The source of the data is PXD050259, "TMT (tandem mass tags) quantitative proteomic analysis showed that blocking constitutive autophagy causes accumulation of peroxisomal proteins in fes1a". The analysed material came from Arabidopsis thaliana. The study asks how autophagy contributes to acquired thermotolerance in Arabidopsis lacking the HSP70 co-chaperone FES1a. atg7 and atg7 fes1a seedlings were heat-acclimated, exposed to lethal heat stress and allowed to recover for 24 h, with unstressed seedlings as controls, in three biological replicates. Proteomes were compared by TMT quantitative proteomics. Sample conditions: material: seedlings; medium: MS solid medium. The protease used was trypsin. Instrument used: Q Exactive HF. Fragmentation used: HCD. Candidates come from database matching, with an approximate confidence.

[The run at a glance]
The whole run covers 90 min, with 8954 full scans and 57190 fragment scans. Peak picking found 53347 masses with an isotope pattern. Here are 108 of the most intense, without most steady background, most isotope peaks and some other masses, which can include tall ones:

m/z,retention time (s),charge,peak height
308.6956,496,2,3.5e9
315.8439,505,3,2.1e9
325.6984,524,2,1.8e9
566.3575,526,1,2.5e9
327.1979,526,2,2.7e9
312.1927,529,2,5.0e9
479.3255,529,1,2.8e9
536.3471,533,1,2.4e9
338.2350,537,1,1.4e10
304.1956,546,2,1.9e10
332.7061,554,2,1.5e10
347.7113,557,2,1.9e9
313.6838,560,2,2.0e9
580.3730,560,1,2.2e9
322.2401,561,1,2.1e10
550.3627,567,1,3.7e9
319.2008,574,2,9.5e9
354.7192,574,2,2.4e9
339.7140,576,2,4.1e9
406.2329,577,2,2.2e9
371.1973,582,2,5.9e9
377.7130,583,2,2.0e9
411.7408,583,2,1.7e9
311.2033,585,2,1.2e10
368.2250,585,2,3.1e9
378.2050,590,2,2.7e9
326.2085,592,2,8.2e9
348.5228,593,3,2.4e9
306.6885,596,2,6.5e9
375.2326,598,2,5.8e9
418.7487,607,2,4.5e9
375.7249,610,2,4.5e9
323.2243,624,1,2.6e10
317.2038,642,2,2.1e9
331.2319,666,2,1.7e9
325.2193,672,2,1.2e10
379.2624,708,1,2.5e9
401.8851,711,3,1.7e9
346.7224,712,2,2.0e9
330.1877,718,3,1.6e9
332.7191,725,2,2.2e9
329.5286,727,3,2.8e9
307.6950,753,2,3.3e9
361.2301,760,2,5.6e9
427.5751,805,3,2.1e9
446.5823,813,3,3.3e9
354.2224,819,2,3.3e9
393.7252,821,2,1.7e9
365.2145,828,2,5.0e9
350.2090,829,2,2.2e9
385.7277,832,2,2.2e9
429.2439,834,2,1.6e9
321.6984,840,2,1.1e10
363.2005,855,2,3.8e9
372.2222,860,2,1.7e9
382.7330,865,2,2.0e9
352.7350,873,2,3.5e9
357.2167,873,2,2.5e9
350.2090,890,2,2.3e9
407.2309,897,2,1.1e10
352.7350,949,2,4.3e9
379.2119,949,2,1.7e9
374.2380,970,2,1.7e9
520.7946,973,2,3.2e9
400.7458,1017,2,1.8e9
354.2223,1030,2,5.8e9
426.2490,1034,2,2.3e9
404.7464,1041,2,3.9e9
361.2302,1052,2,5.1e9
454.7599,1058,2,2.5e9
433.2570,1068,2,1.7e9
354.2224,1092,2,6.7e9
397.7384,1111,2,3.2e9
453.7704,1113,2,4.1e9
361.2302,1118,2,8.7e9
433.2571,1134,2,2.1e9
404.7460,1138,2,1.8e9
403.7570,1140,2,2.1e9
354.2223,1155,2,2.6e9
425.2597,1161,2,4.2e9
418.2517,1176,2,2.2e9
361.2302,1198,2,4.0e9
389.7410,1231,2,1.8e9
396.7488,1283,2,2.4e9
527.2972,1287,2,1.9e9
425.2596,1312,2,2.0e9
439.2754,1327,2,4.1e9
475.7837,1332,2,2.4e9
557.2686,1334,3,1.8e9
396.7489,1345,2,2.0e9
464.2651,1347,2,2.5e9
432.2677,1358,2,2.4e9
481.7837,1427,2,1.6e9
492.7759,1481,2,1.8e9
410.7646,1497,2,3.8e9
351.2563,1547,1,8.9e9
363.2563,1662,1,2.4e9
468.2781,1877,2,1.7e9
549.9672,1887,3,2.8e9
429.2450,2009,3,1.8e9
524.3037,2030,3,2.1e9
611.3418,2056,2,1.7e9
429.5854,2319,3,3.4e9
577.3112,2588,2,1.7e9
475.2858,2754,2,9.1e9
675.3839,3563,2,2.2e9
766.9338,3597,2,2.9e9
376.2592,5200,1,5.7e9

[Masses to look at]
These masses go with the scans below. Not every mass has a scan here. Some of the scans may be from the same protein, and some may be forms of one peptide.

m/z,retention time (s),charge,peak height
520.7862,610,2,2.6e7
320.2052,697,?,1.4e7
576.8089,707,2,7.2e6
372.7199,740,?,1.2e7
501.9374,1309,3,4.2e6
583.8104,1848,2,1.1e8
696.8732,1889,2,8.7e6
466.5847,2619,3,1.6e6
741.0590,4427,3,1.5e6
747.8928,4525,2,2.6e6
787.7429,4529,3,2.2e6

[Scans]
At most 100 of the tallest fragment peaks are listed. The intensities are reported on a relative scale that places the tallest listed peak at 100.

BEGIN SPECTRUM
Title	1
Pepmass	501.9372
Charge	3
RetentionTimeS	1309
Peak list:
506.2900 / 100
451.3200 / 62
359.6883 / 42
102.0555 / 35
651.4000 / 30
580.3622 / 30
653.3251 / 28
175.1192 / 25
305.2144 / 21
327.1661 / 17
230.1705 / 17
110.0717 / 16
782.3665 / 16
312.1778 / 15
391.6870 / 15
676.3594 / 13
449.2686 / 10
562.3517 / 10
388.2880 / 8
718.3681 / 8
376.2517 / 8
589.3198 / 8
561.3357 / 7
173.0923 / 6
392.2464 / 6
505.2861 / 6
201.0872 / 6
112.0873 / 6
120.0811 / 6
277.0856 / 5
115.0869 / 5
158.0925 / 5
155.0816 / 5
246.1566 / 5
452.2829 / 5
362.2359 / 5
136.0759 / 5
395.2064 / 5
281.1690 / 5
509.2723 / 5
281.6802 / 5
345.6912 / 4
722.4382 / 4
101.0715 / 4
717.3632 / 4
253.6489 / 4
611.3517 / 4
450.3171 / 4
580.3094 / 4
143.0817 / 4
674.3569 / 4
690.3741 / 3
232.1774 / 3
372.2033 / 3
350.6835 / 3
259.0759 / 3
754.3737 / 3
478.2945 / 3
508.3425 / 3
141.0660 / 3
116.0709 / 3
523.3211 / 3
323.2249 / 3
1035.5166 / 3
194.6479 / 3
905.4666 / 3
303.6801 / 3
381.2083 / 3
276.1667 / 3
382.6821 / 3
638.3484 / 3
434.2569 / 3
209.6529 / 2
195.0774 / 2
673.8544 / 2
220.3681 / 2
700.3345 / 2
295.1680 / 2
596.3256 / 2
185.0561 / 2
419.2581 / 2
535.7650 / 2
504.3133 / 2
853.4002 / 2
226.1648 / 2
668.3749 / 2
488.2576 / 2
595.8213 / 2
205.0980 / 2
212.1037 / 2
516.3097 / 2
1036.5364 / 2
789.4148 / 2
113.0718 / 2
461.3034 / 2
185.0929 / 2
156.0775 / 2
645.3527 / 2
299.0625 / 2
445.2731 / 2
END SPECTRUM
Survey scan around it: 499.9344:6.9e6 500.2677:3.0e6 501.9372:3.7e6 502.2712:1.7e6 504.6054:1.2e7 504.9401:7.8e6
Top hit: [+304.2071]-SGGM[+15.9949]EAAEK[+304.2071] (near certain)
Ions assigned: {"102.0555": "imm(E)", "226.1648": "y1^2+", "281.6802": "y2-H2O^2+", "305.2144": "whole tag", "392.2464": "b1", "449.2686": "b2", "451.3200": "y1", "478.2945": "a3", "506.2900": "b3", "562.3517": "y2-H2O", "580.3622": "y2", "651.4000": "y3", "653.3251": "b4", "718.3681": "b5-CH4SO", "722.4382": "y4", "754.3737": "a5", "782.3665": "b5", "853.4002": "b6"}

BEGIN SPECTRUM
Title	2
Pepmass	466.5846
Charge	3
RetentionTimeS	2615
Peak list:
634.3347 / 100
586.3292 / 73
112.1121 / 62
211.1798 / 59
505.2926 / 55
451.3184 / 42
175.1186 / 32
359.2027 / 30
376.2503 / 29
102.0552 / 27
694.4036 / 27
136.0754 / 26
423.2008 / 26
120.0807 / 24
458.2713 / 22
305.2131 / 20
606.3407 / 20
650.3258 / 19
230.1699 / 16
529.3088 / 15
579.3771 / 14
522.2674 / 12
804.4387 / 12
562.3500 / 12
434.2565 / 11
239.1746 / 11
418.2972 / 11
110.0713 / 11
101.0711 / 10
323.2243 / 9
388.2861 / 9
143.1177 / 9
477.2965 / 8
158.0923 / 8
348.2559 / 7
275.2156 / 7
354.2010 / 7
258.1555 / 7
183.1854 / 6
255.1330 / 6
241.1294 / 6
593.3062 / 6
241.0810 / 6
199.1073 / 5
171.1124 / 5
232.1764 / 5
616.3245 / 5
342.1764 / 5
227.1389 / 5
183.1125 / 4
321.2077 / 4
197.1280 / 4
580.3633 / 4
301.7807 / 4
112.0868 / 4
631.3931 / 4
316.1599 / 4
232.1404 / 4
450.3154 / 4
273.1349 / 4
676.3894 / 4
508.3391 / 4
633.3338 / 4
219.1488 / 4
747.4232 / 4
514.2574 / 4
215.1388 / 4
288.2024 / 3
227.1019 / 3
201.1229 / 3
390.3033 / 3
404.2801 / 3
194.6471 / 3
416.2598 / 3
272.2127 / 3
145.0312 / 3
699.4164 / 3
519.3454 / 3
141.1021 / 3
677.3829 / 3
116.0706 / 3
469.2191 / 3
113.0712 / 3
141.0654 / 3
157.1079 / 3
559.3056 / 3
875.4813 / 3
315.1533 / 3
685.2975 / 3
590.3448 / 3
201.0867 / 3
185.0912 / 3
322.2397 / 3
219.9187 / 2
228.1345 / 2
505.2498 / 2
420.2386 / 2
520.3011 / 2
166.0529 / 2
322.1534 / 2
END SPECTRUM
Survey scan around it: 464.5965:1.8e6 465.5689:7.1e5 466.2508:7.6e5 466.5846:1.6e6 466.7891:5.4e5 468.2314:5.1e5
Top hit: [+304.2071]-AEELGAVTM[+15.9949]R picked at isotope +1 (near certain)
Ions assigned: {"102.0552": "imm(E)", "112.0868": "imm(R-NH3)", "157.1079": "y1-H2O", "158.0923": "y1-NH3", "175.1186": "y1", "228.1345": "GAV internal", "258.1555": "y2-CH4SO", "305.2131": "whole tag", "322.1534": "y2", "348.2559": "a1", "359.2027": "y3-CH4SO", "376.2503": "b1", "423.2008": "y3", "458.2713": "y4-CH4SO", "477.2965": "a2", "505.2926": "b2", "522.2674": "y4", "529.3088": "y5-CH4SO", "586.3292": "y6-CH4SO", "593.3062": "y5", "606.3407": "a3", "616.3245": "b3-H2O", "634.3347": "b3", "650.3258": "y6", "699.4164": "y7-CH4SO", "747.4232": "b4", "804.4387": "b5", "875.4813": "b6"}

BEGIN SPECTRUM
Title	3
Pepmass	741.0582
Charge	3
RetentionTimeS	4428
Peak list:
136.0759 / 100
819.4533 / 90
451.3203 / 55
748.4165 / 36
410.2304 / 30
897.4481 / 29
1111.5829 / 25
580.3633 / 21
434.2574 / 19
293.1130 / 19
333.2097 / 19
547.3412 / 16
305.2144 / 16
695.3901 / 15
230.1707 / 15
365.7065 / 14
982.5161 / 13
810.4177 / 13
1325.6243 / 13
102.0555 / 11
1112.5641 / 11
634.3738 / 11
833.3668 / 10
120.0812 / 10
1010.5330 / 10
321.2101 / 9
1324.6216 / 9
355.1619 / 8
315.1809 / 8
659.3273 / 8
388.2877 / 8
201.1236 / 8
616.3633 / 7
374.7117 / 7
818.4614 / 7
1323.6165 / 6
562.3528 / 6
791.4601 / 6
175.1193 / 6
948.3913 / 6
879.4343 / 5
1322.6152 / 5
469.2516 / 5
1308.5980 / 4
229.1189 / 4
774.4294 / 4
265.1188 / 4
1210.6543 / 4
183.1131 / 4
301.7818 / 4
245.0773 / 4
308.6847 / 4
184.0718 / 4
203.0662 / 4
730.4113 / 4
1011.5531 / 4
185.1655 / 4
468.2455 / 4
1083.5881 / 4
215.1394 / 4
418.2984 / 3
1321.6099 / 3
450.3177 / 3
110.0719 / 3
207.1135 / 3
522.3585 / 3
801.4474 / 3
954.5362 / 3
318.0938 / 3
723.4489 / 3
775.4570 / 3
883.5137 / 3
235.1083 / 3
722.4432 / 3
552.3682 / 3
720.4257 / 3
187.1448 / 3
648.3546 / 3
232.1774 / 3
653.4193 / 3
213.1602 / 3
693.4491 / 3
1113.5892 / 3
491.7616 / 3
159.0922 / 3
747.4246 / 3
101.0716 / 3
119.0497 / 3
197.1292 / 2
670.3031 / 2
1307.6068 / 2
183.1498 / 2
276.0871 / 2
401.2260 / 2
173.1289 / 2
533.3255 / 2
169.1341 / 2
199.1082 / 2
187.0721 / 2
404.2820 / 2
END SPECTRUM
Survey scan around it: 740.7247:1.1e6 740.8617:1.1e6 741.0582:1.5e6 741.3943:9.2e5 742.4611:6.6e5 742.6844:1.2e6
Top hit: [+304.2071]-EISNAYEVLSDDEK[+304.2071] picked at isotope +1 (near certain)
Ions assigned: {"102.0555": "imm(E)", "136.0759": "imm(Y)", "173.1289": "IS-CO internal", "183.1131": "IS-H2O internal", "185.1655": "VL-CO internal", "201.1236": "IS internal", "203.0662": "SD internal", "207.1135": "AY-CO internal", "213.1602": "VL internal", "229.1189": "EV internal", "235.1083": "AY internal", "245.0773": "DE internal", "265.1188": "YE-CO internal", "293.1130": "YE internal", "305.2144": "whole tag", "318.0938": "SDD internal", "434.2574": "b1", "451.3203": "y1", "547.3412": "b2", "562.3528": "y2-H2O", "580.3633": "y2", "616.3633": "b3-H2O", "634.3738": "b3", "695.3901": "y3", "720.4257": "a4", "730.4113": "b4-H2O", "748.4165": "b4", "791.4601": "a5", "801.4474": "b5-H2O", "810.4177": "y4", "819.4533": "b5", "879.4343": "y5-H2O", "897.4481": "y5", "982.5161": "b6", "1010.5330": "y6"}

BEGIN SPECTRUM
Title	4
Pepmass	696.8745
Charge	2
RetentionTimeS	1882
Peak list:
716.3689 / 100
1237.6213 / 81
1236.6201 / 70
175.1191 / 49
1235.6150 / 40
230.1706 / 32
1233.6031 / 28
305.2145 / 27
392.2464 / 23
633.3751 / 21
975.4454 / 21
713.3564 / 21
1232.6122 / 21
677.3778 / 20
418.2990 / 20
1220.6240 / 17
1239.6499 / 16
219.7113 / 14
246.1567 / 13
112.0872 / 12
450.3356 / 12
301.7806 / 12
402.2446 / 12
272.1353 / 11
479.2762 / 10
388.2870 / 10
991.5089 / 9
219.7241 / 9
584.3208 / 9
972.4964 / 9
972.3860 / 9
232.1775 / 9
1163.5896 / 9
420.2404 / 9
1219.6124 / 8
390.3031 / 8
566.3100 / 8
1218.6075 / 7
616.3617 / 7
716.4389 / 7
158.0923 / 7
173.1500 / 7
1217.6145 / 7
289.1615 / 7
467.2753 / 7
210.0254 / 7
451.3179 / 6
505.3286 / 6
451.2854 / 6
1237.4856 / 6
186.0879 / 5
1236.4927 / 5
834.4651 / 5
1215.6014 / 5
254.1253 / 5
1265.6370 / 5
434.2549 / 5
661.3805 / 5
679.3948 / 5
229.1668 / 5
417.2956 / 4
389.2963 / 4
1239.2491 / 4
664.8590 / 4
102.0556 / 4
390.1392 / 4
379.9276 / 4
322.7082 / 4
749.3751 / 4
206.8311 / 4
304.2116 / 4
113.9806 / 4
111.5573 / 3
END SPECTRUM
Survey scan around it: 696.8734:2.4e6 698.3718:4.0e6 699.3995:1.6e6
Top hit: [+304.2071]-LSGDGQEINR (near certain)
Ions assigned: {"102.0556": "imm(E)", "112.0872": "imm(R-NH3)", "158.0923": "y1-NH3", "175.1191": "y1", "272.1353": "y2-NH3", "289.1615": "y2", "305.2145": "whole tag", "390.3031": "a1", "402.2446": "y3", "418.2990": "b1", "505.3286": "b2", "677.3778": "b4", "716.3689": "y6", "975.4454": "y9", "991.5089": "b7"}

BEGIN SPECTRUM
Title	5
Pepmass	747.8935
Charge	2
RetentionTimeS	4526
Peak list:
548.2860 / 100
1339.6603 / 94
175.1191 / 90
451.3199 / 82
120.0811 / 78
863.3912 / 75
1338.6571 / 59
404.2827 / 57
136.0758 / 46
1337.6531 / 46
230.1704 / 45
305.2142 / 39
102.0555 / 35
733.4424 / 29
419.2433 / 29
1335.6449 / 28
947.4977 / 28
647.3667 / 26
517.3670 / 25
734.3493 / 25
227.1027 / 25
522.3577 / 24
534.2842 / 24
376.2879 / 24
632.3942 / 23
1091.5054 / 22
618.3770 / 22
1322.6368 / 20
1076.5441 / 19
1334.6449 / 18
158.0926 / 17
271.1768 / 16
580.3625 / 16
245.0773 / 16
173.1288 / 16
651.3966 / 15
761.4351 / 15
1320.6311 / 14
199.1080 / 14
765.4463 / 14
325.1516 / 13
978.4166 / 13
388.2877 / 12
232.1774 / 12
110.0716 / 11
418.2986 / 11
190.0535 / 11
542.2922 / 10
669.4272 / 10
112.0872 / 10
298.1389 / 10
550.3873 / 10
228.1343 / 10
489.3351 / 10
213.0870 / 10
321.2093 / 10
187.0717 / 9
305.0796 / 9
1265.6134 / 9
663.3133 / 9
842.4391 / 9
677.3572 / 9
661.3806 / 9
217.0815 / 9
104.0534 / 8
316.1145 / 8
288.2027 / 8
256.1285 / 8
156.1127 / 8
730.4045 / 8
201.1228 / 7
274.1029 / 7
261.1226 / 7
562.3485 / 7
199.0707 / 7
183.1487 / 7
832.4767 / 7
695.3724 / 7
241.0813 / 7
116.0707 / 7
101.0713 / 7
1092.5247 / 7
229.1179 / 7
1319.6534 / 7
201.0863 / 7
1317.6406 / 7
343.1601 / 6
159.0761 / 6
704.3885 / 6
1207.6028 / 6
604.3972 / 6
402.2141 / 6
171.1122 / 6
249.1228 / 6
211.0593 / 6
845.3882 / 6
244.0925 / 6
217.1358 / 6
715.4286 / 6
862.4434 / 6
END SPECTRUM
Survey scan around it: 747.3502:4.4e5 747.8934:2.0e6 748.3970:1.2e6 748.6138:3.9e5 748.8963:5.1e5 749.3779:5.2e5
Top hit: [+304.2071]-VLDEADEMLR (near certain)
Ions assigned: {"102.0555": "imm(E)", "104.0534": "imm(M)", "112.0872": "imm(R-NH3)", "158.0926": "y1-NH3", "175.1191": "y1", "271.1768": "y2-NH3", "288.2027": "y2", "305.2142": "whole tag", "316.1145": "DEA internal", "376.2879": "a1", "402.2141": "y3-NH3", "404.2827": "b1", "419.2433": "y3", "517.3670": "b2", "548.2860": "y4", "604.3972": "a3", "632.3942": "b3", "663.3133": "y5", "733.4424": "a4", "734.3493": "y6", "761.4351": "b4", "832.4767": "b5", "845.3882": "y7-H2O", "863.3912": "y7", "947.4977": "b6", "978.4166": "y8", "1076.5441": "b7", "1091.5054": "y9"}

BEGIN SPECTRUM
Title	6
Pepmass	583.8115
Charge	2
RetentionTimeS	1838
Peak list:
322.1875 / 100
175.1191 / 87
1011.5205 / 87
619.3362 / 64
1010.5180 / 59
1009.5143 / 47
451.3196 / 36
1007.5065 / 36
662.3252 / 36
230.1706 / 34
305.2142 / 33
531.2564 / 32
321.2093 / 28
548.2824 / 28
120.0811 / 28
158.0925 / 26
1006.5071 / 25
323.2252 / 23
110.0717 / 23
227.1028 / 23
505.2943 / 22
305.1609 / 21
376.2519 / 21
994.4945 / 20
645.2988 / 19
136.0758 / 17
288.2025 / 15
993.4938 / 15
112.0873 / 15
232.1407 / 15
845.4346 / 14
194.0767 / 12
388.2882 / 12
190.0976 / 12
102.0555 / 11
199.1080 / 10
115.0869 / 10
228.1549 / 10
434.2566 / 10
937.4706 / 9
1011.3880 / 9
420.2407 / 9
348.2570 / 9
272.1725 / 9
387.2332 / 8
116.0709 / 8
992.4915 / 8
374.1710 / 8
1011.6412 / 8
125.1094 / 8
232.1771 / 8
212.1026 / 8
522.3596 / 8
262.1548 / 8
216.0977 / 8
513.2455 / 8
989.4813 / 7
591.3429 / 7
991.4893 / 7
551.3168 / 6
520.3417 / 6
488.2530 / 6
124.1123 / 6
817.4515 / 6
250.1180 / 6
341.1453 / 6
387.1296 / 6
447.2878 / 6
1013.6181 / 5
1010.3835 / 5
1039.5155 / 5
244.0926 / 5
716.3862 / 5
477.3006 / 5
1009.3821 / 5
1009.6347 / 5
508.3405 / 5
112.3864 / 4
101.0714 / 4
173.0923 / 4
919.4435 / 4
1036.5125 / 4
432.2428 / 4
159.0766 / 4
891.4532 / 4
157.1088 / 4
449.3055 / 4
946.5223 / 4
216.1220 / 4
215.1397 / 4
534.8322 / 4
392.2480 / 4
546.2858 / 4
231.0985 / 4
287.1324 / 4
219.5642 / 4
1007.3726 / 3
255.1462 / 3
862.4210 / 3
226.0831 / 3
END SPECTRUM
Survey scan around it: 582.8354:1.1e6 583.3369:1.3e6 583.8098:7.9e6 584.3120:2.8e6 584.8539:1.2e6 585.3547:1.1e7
Top hit: [+304.2071]-AENPEFR (near certain)
Ions assigned: {"102.0555": "imm(E)", "112.0873": "imm(R-NH3)", "120.0811": "imm(F)", "157.1088": "y1-H2O", "158.0925": "y1-NH3", "175.1191": "y1", "305.1609": "y2-NH3", "305.2142": "whole tag", "322.1875": "y2", "341.1453": "ENP internal", "348.2570": "a1", "374.1710": "PEF internal", "376.2519": "b1", "477.3006": "a2", "505.2943": "b2", "531.2564": "y4-NH3", "548.2824": "y4", "591.3429": "a3", "619.3362": "b3", "645.2988": "y5-NH3", "662.3252": "y5", "716.3862": "b4", "845.4346": "b5", "992.4915": "b6"}

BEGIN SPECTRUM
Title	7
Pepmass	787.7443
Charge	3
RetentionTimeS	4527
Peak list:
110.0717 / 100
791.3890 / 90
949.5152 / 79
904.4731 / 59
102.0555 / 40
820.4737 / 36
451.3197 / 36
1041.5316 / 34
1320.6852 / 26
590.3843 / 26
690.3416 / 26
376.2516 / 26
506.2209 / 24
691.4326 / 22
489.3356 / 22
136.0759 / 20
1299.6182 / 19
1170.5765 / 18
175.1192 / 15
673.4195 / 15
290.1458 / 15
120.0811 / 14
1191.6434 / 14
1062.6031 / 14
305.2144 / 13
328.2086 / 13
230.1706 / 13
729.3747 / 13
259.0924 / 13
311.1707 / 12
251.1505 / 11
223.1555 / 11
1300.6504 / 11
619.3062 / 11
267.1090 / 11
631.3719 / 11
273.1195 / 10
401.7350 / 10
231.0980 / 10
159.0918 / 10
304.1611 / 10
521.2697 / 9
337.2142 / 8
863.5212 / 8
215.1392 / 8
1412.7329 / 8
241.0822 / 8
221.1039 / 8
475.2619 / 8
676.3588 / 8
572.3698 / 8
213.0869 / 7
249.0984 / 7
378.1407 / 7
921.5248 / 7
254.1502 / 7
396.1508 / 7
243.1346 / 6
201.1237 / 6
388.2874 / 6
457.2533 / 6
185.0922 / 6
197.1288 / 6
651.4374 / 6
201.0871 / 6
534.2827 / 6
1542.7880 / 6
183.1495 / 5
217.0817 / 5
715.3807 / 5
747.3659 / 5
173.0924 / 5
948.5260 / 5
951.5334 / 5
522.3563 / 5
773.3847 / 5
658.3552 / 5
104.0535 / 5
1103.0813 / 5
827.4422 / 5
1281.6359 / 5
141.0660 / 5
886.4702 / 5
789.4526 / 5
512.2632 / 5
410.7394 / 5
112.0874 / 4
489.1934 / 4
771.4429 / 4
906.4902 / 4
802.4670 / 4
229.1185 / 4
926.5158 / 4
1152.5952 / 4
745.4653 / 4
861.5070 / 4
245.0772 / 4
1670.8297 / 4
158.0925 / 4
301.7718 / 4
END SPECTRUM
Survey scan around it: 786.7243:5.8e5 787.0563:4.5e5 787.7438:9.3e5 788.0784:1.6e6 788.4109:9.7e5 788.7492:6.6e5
Top hit: [+304.2071]-ALTTEEIEEHLTAISERD (near certain)
Ions assigned: {"102.0555": "imm(E)", "110.0717": "imm(H)", "112.0874": "imm(R-NH3)", "173.0924": "TA internal", "197.1288": "LT-H2O internal", "201.1237": "IS internal", "213.0869": "TE-H2O internal", "215.1392": "LT internal", "217.0817": "SE internal", "223.1555": "HL-CO internal", "231.0980": "TE internal", "241.0822": "EE-H2O internal", "243.1346": "EI internal", "249.0984": "EH-H2O internal", "251.1505": "HL internal", "259.0924": "EE internal", "267.1090": "EH internal", "273.1195": "y2-NH3", "290.1458": "y2", "305.2144": "whole tag", "376.2516": "b1", "378.1407": "EEH-H2O internal", "396.1508": "EEH internal", "489.1934": "y4-NH3", "489.3356": "b2", "506.2209": "y4", "512.2632": "y9-H2O^2+", "521.2697": "y9^2+", "572.3698": "b3-H2O", "590.3843": "b3", "619.3062": "y5", "673.4195": "b4-H2O", "690.3416": "y6", "691.4326": "b4", "729.3747": "b10^2+", "773.3847": "y7-H2O", "791.3890": "y7", "802.4670": "b5-H2O", "820.4737": "b5", "827.4422": "b12-H2O^2+", "886.4702": "y8-H2O", "904.4731": "y8", "921.5248": "a6", "949.5152": "b6", "1041.5316": "y9", "1062.6031": "b7", "1170.5765": "y10", "1191.6434": "b8", "1299.6182": "y11", "1320.6852": "b9"}

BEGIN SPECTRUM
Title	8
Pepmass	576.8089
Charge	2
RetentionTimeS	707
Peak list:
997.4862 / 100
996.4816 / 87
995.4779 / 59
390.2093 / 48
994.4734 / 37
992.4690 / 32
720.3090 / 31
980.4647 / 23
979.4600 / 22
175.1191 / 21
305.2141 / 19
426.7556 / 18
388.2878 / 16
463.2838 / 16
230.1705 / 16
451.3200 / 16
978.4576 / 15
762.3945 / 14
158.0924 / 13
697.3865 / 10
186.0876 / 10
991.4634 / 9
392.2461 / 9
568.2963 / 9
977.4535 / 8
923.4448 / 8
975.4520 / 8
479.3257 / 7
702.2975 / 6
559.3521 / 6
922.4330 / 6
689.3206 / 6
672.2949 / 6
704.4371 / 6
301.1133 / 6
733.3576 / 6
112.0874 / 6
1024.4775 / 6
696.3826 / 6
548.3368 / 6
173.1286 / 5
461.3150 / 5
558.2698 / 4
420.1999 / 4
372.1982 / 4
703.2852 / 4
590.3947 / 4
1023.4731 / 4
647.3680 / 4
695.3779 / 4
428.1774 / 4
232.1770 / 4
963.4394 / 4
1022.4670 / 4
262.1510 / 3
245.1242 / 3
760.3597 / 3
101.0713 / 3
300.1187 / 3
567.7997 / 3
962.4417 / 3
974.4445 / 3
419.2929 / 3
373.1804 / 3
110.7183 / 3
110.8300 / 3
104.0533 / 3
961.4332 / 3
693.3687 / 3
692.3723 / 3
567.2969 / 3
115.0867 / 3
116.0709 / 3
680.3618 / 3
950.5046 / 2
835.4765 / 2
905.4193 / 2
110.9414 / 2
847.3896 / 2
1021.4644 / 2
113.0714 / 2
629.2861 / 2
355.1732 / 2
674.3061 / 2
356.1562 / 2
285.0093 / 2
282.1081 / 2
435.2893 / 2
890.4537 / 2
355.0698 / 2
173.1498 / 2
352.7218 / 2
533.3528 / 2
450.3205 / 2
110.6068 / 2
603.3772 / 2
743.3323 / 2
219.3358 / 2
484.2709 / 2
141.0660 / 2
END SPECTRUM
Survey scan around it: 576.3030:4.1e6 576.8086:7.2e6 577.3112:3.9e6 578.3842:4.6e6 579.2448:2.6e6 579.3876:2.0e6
Top hit: [+304.2071]-SAPSDQSR picked at isotope +1 (very likely)
Ions assigned: {"101.0713": "imm(Q)", "112.0874": "imm(R-NH3)", "158.0924": "y1-NH3", "175.1191": "y1", "245.1242": "y2-NH3", "262.1510": "y2", "305.2141": "whole tag", "372.1982": "y3-H2O", "373.1804": "y3-NH3", "390.2093": "y3", "392.2461": "b1", "435.2893": "a2", "463.2838": "b2", "567.2969": "prec-H2O^2+", "567.7997": "prec-H2O^2+ iso1", "647.3680": "b4", "672.2949": "y6-NH3", "689.3206": "y6", "743.3323": "y7-NH3", "760.3597": "y7", "762.3945": "b5", "890.4537": "b6"}

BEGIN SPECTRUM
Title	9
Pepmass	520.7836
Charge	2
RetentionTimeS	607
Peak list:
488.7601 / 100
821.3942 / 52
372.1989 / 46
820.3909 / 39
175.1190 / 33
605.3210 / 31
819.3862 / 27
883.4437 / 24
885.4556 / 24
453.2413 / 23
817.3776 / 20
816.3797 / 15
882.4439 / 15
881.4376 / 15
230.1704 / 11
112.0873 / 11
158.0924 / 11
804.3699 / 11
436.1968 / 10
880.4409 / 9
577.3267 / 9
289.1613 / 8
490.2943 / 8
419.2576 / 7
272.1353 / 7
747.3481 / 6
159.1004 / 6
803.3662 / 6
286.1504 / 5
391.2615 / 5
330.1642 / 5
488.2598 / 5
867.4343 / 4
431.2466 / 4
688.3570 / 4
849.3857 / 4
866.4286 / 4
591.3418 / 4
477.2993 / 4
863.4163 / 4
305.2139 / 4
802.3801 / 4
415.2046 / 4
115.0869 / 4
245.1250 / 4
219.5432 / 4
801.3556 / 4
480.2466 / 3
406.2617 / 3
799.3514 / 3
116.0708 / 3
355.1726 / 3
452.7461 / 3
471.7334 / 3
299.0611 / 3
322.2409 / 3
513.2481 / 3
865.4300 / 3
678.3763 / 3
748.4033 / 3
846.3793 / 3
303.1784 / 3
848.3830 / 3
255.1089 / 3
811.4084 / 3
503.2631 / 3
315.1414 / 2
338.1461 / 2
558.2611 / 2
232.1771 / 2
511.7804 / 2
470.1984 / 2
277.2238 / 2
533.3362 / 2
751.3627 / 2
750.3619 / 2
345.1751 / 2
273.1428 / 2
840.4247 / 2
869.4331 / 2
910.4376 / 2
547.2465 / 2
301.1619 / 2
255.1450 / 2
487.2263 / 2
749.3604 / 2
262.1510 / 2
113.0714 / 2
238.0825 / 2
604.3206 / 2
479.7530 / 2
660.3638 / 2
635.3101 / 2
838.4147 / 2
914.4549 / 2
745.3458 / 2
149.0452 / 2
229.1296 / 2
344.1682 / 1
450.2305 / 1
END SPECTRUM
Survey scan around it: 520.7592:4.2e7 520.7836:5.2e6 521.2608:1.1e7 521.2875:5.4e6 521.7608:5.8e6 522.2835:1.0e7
Top hit: [+304.2071]-TANSTSR (very likely)
Ions assigned: {"112.0873": "imm(R-NH3)", "158.0924": "y1-NH3", "175.1190": "y1", "245.1250": "y2-NH3", "262.1510": "y2", "305.2139": "whole tag", "406.2617": "b1", "450.2305": "y4", "477.2993": "b2", "511.7804": "prec-H2O^2+", "547.2465": "y5-NH3", "591.3418": "b3", "635.3101": "y6", "660.3638": "b4-H2O", "678.3763": "b4"}

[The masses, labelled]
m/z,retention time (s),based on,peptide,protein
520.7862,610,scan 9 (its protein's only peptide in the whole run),[+304.2071]-TANSTSR,DJA6 (rests on one peptide)
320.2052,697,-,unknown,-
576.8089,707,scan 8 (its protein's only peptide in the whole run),[+304.2071]-SAPSDQSR picked at isotope +1,OVA4 (rests on one peptide)
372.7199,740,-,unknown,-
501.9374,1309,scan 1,[+304.2071]-SGGM[+15.9949]EAAEK[+304.2071],RH7
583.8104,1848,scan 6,[+304.2071]-AENPEFR,PAA1
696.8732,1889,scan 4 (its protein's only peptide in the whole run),[+304.2071]-LSGDGQEINR,FATA (rests on one peptide)
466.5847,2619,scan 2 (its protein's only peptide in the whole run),[+304.2071]-AEELGAVTM[+15.9949]R picked at isotope +1,OVA4 (rests on one peptide)
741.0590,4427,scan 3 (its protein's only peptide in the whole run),[+304.2071]-EISNAYEVLSDDEK[+304.2071] picked at isotope +1,DJA6 (rests on one peptide)
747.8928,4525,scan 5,[+304.2071]-VLDEADEMLR,RH7
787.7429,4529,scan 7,[+304.2071]-ALTTEEIEEHLTAISERD,PAA1

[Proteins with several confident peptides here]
- Scans 1 and 5: 2 peptides of DEAD-box ATP-dependent RNA helicase 7 (RH7, Q39189). These scans cover residues 253-262 and 482-490 of its 671 residues.
- Scans 2 and 8: 2 peptides of Tryptophan--tRNA ligase, chloroplastic/mitochondrial (OVA4, Q8RXE9). These scans cover residues 273-280 and 385-394 of its 408 residues.
- Scans 3 and 9: 2 peptides of Chaperone protein dnaJ A6, chloroplastic (DJA6, Q9SJZ7). These scans cover residues 129-142 and 436-442 of its 442 residues.
- Scans 6 and 7: 2 peptides of Proteasome subunit alpha type-6-A (PAA1, O81146). These scans cover residues 222-246 of its 246 residues.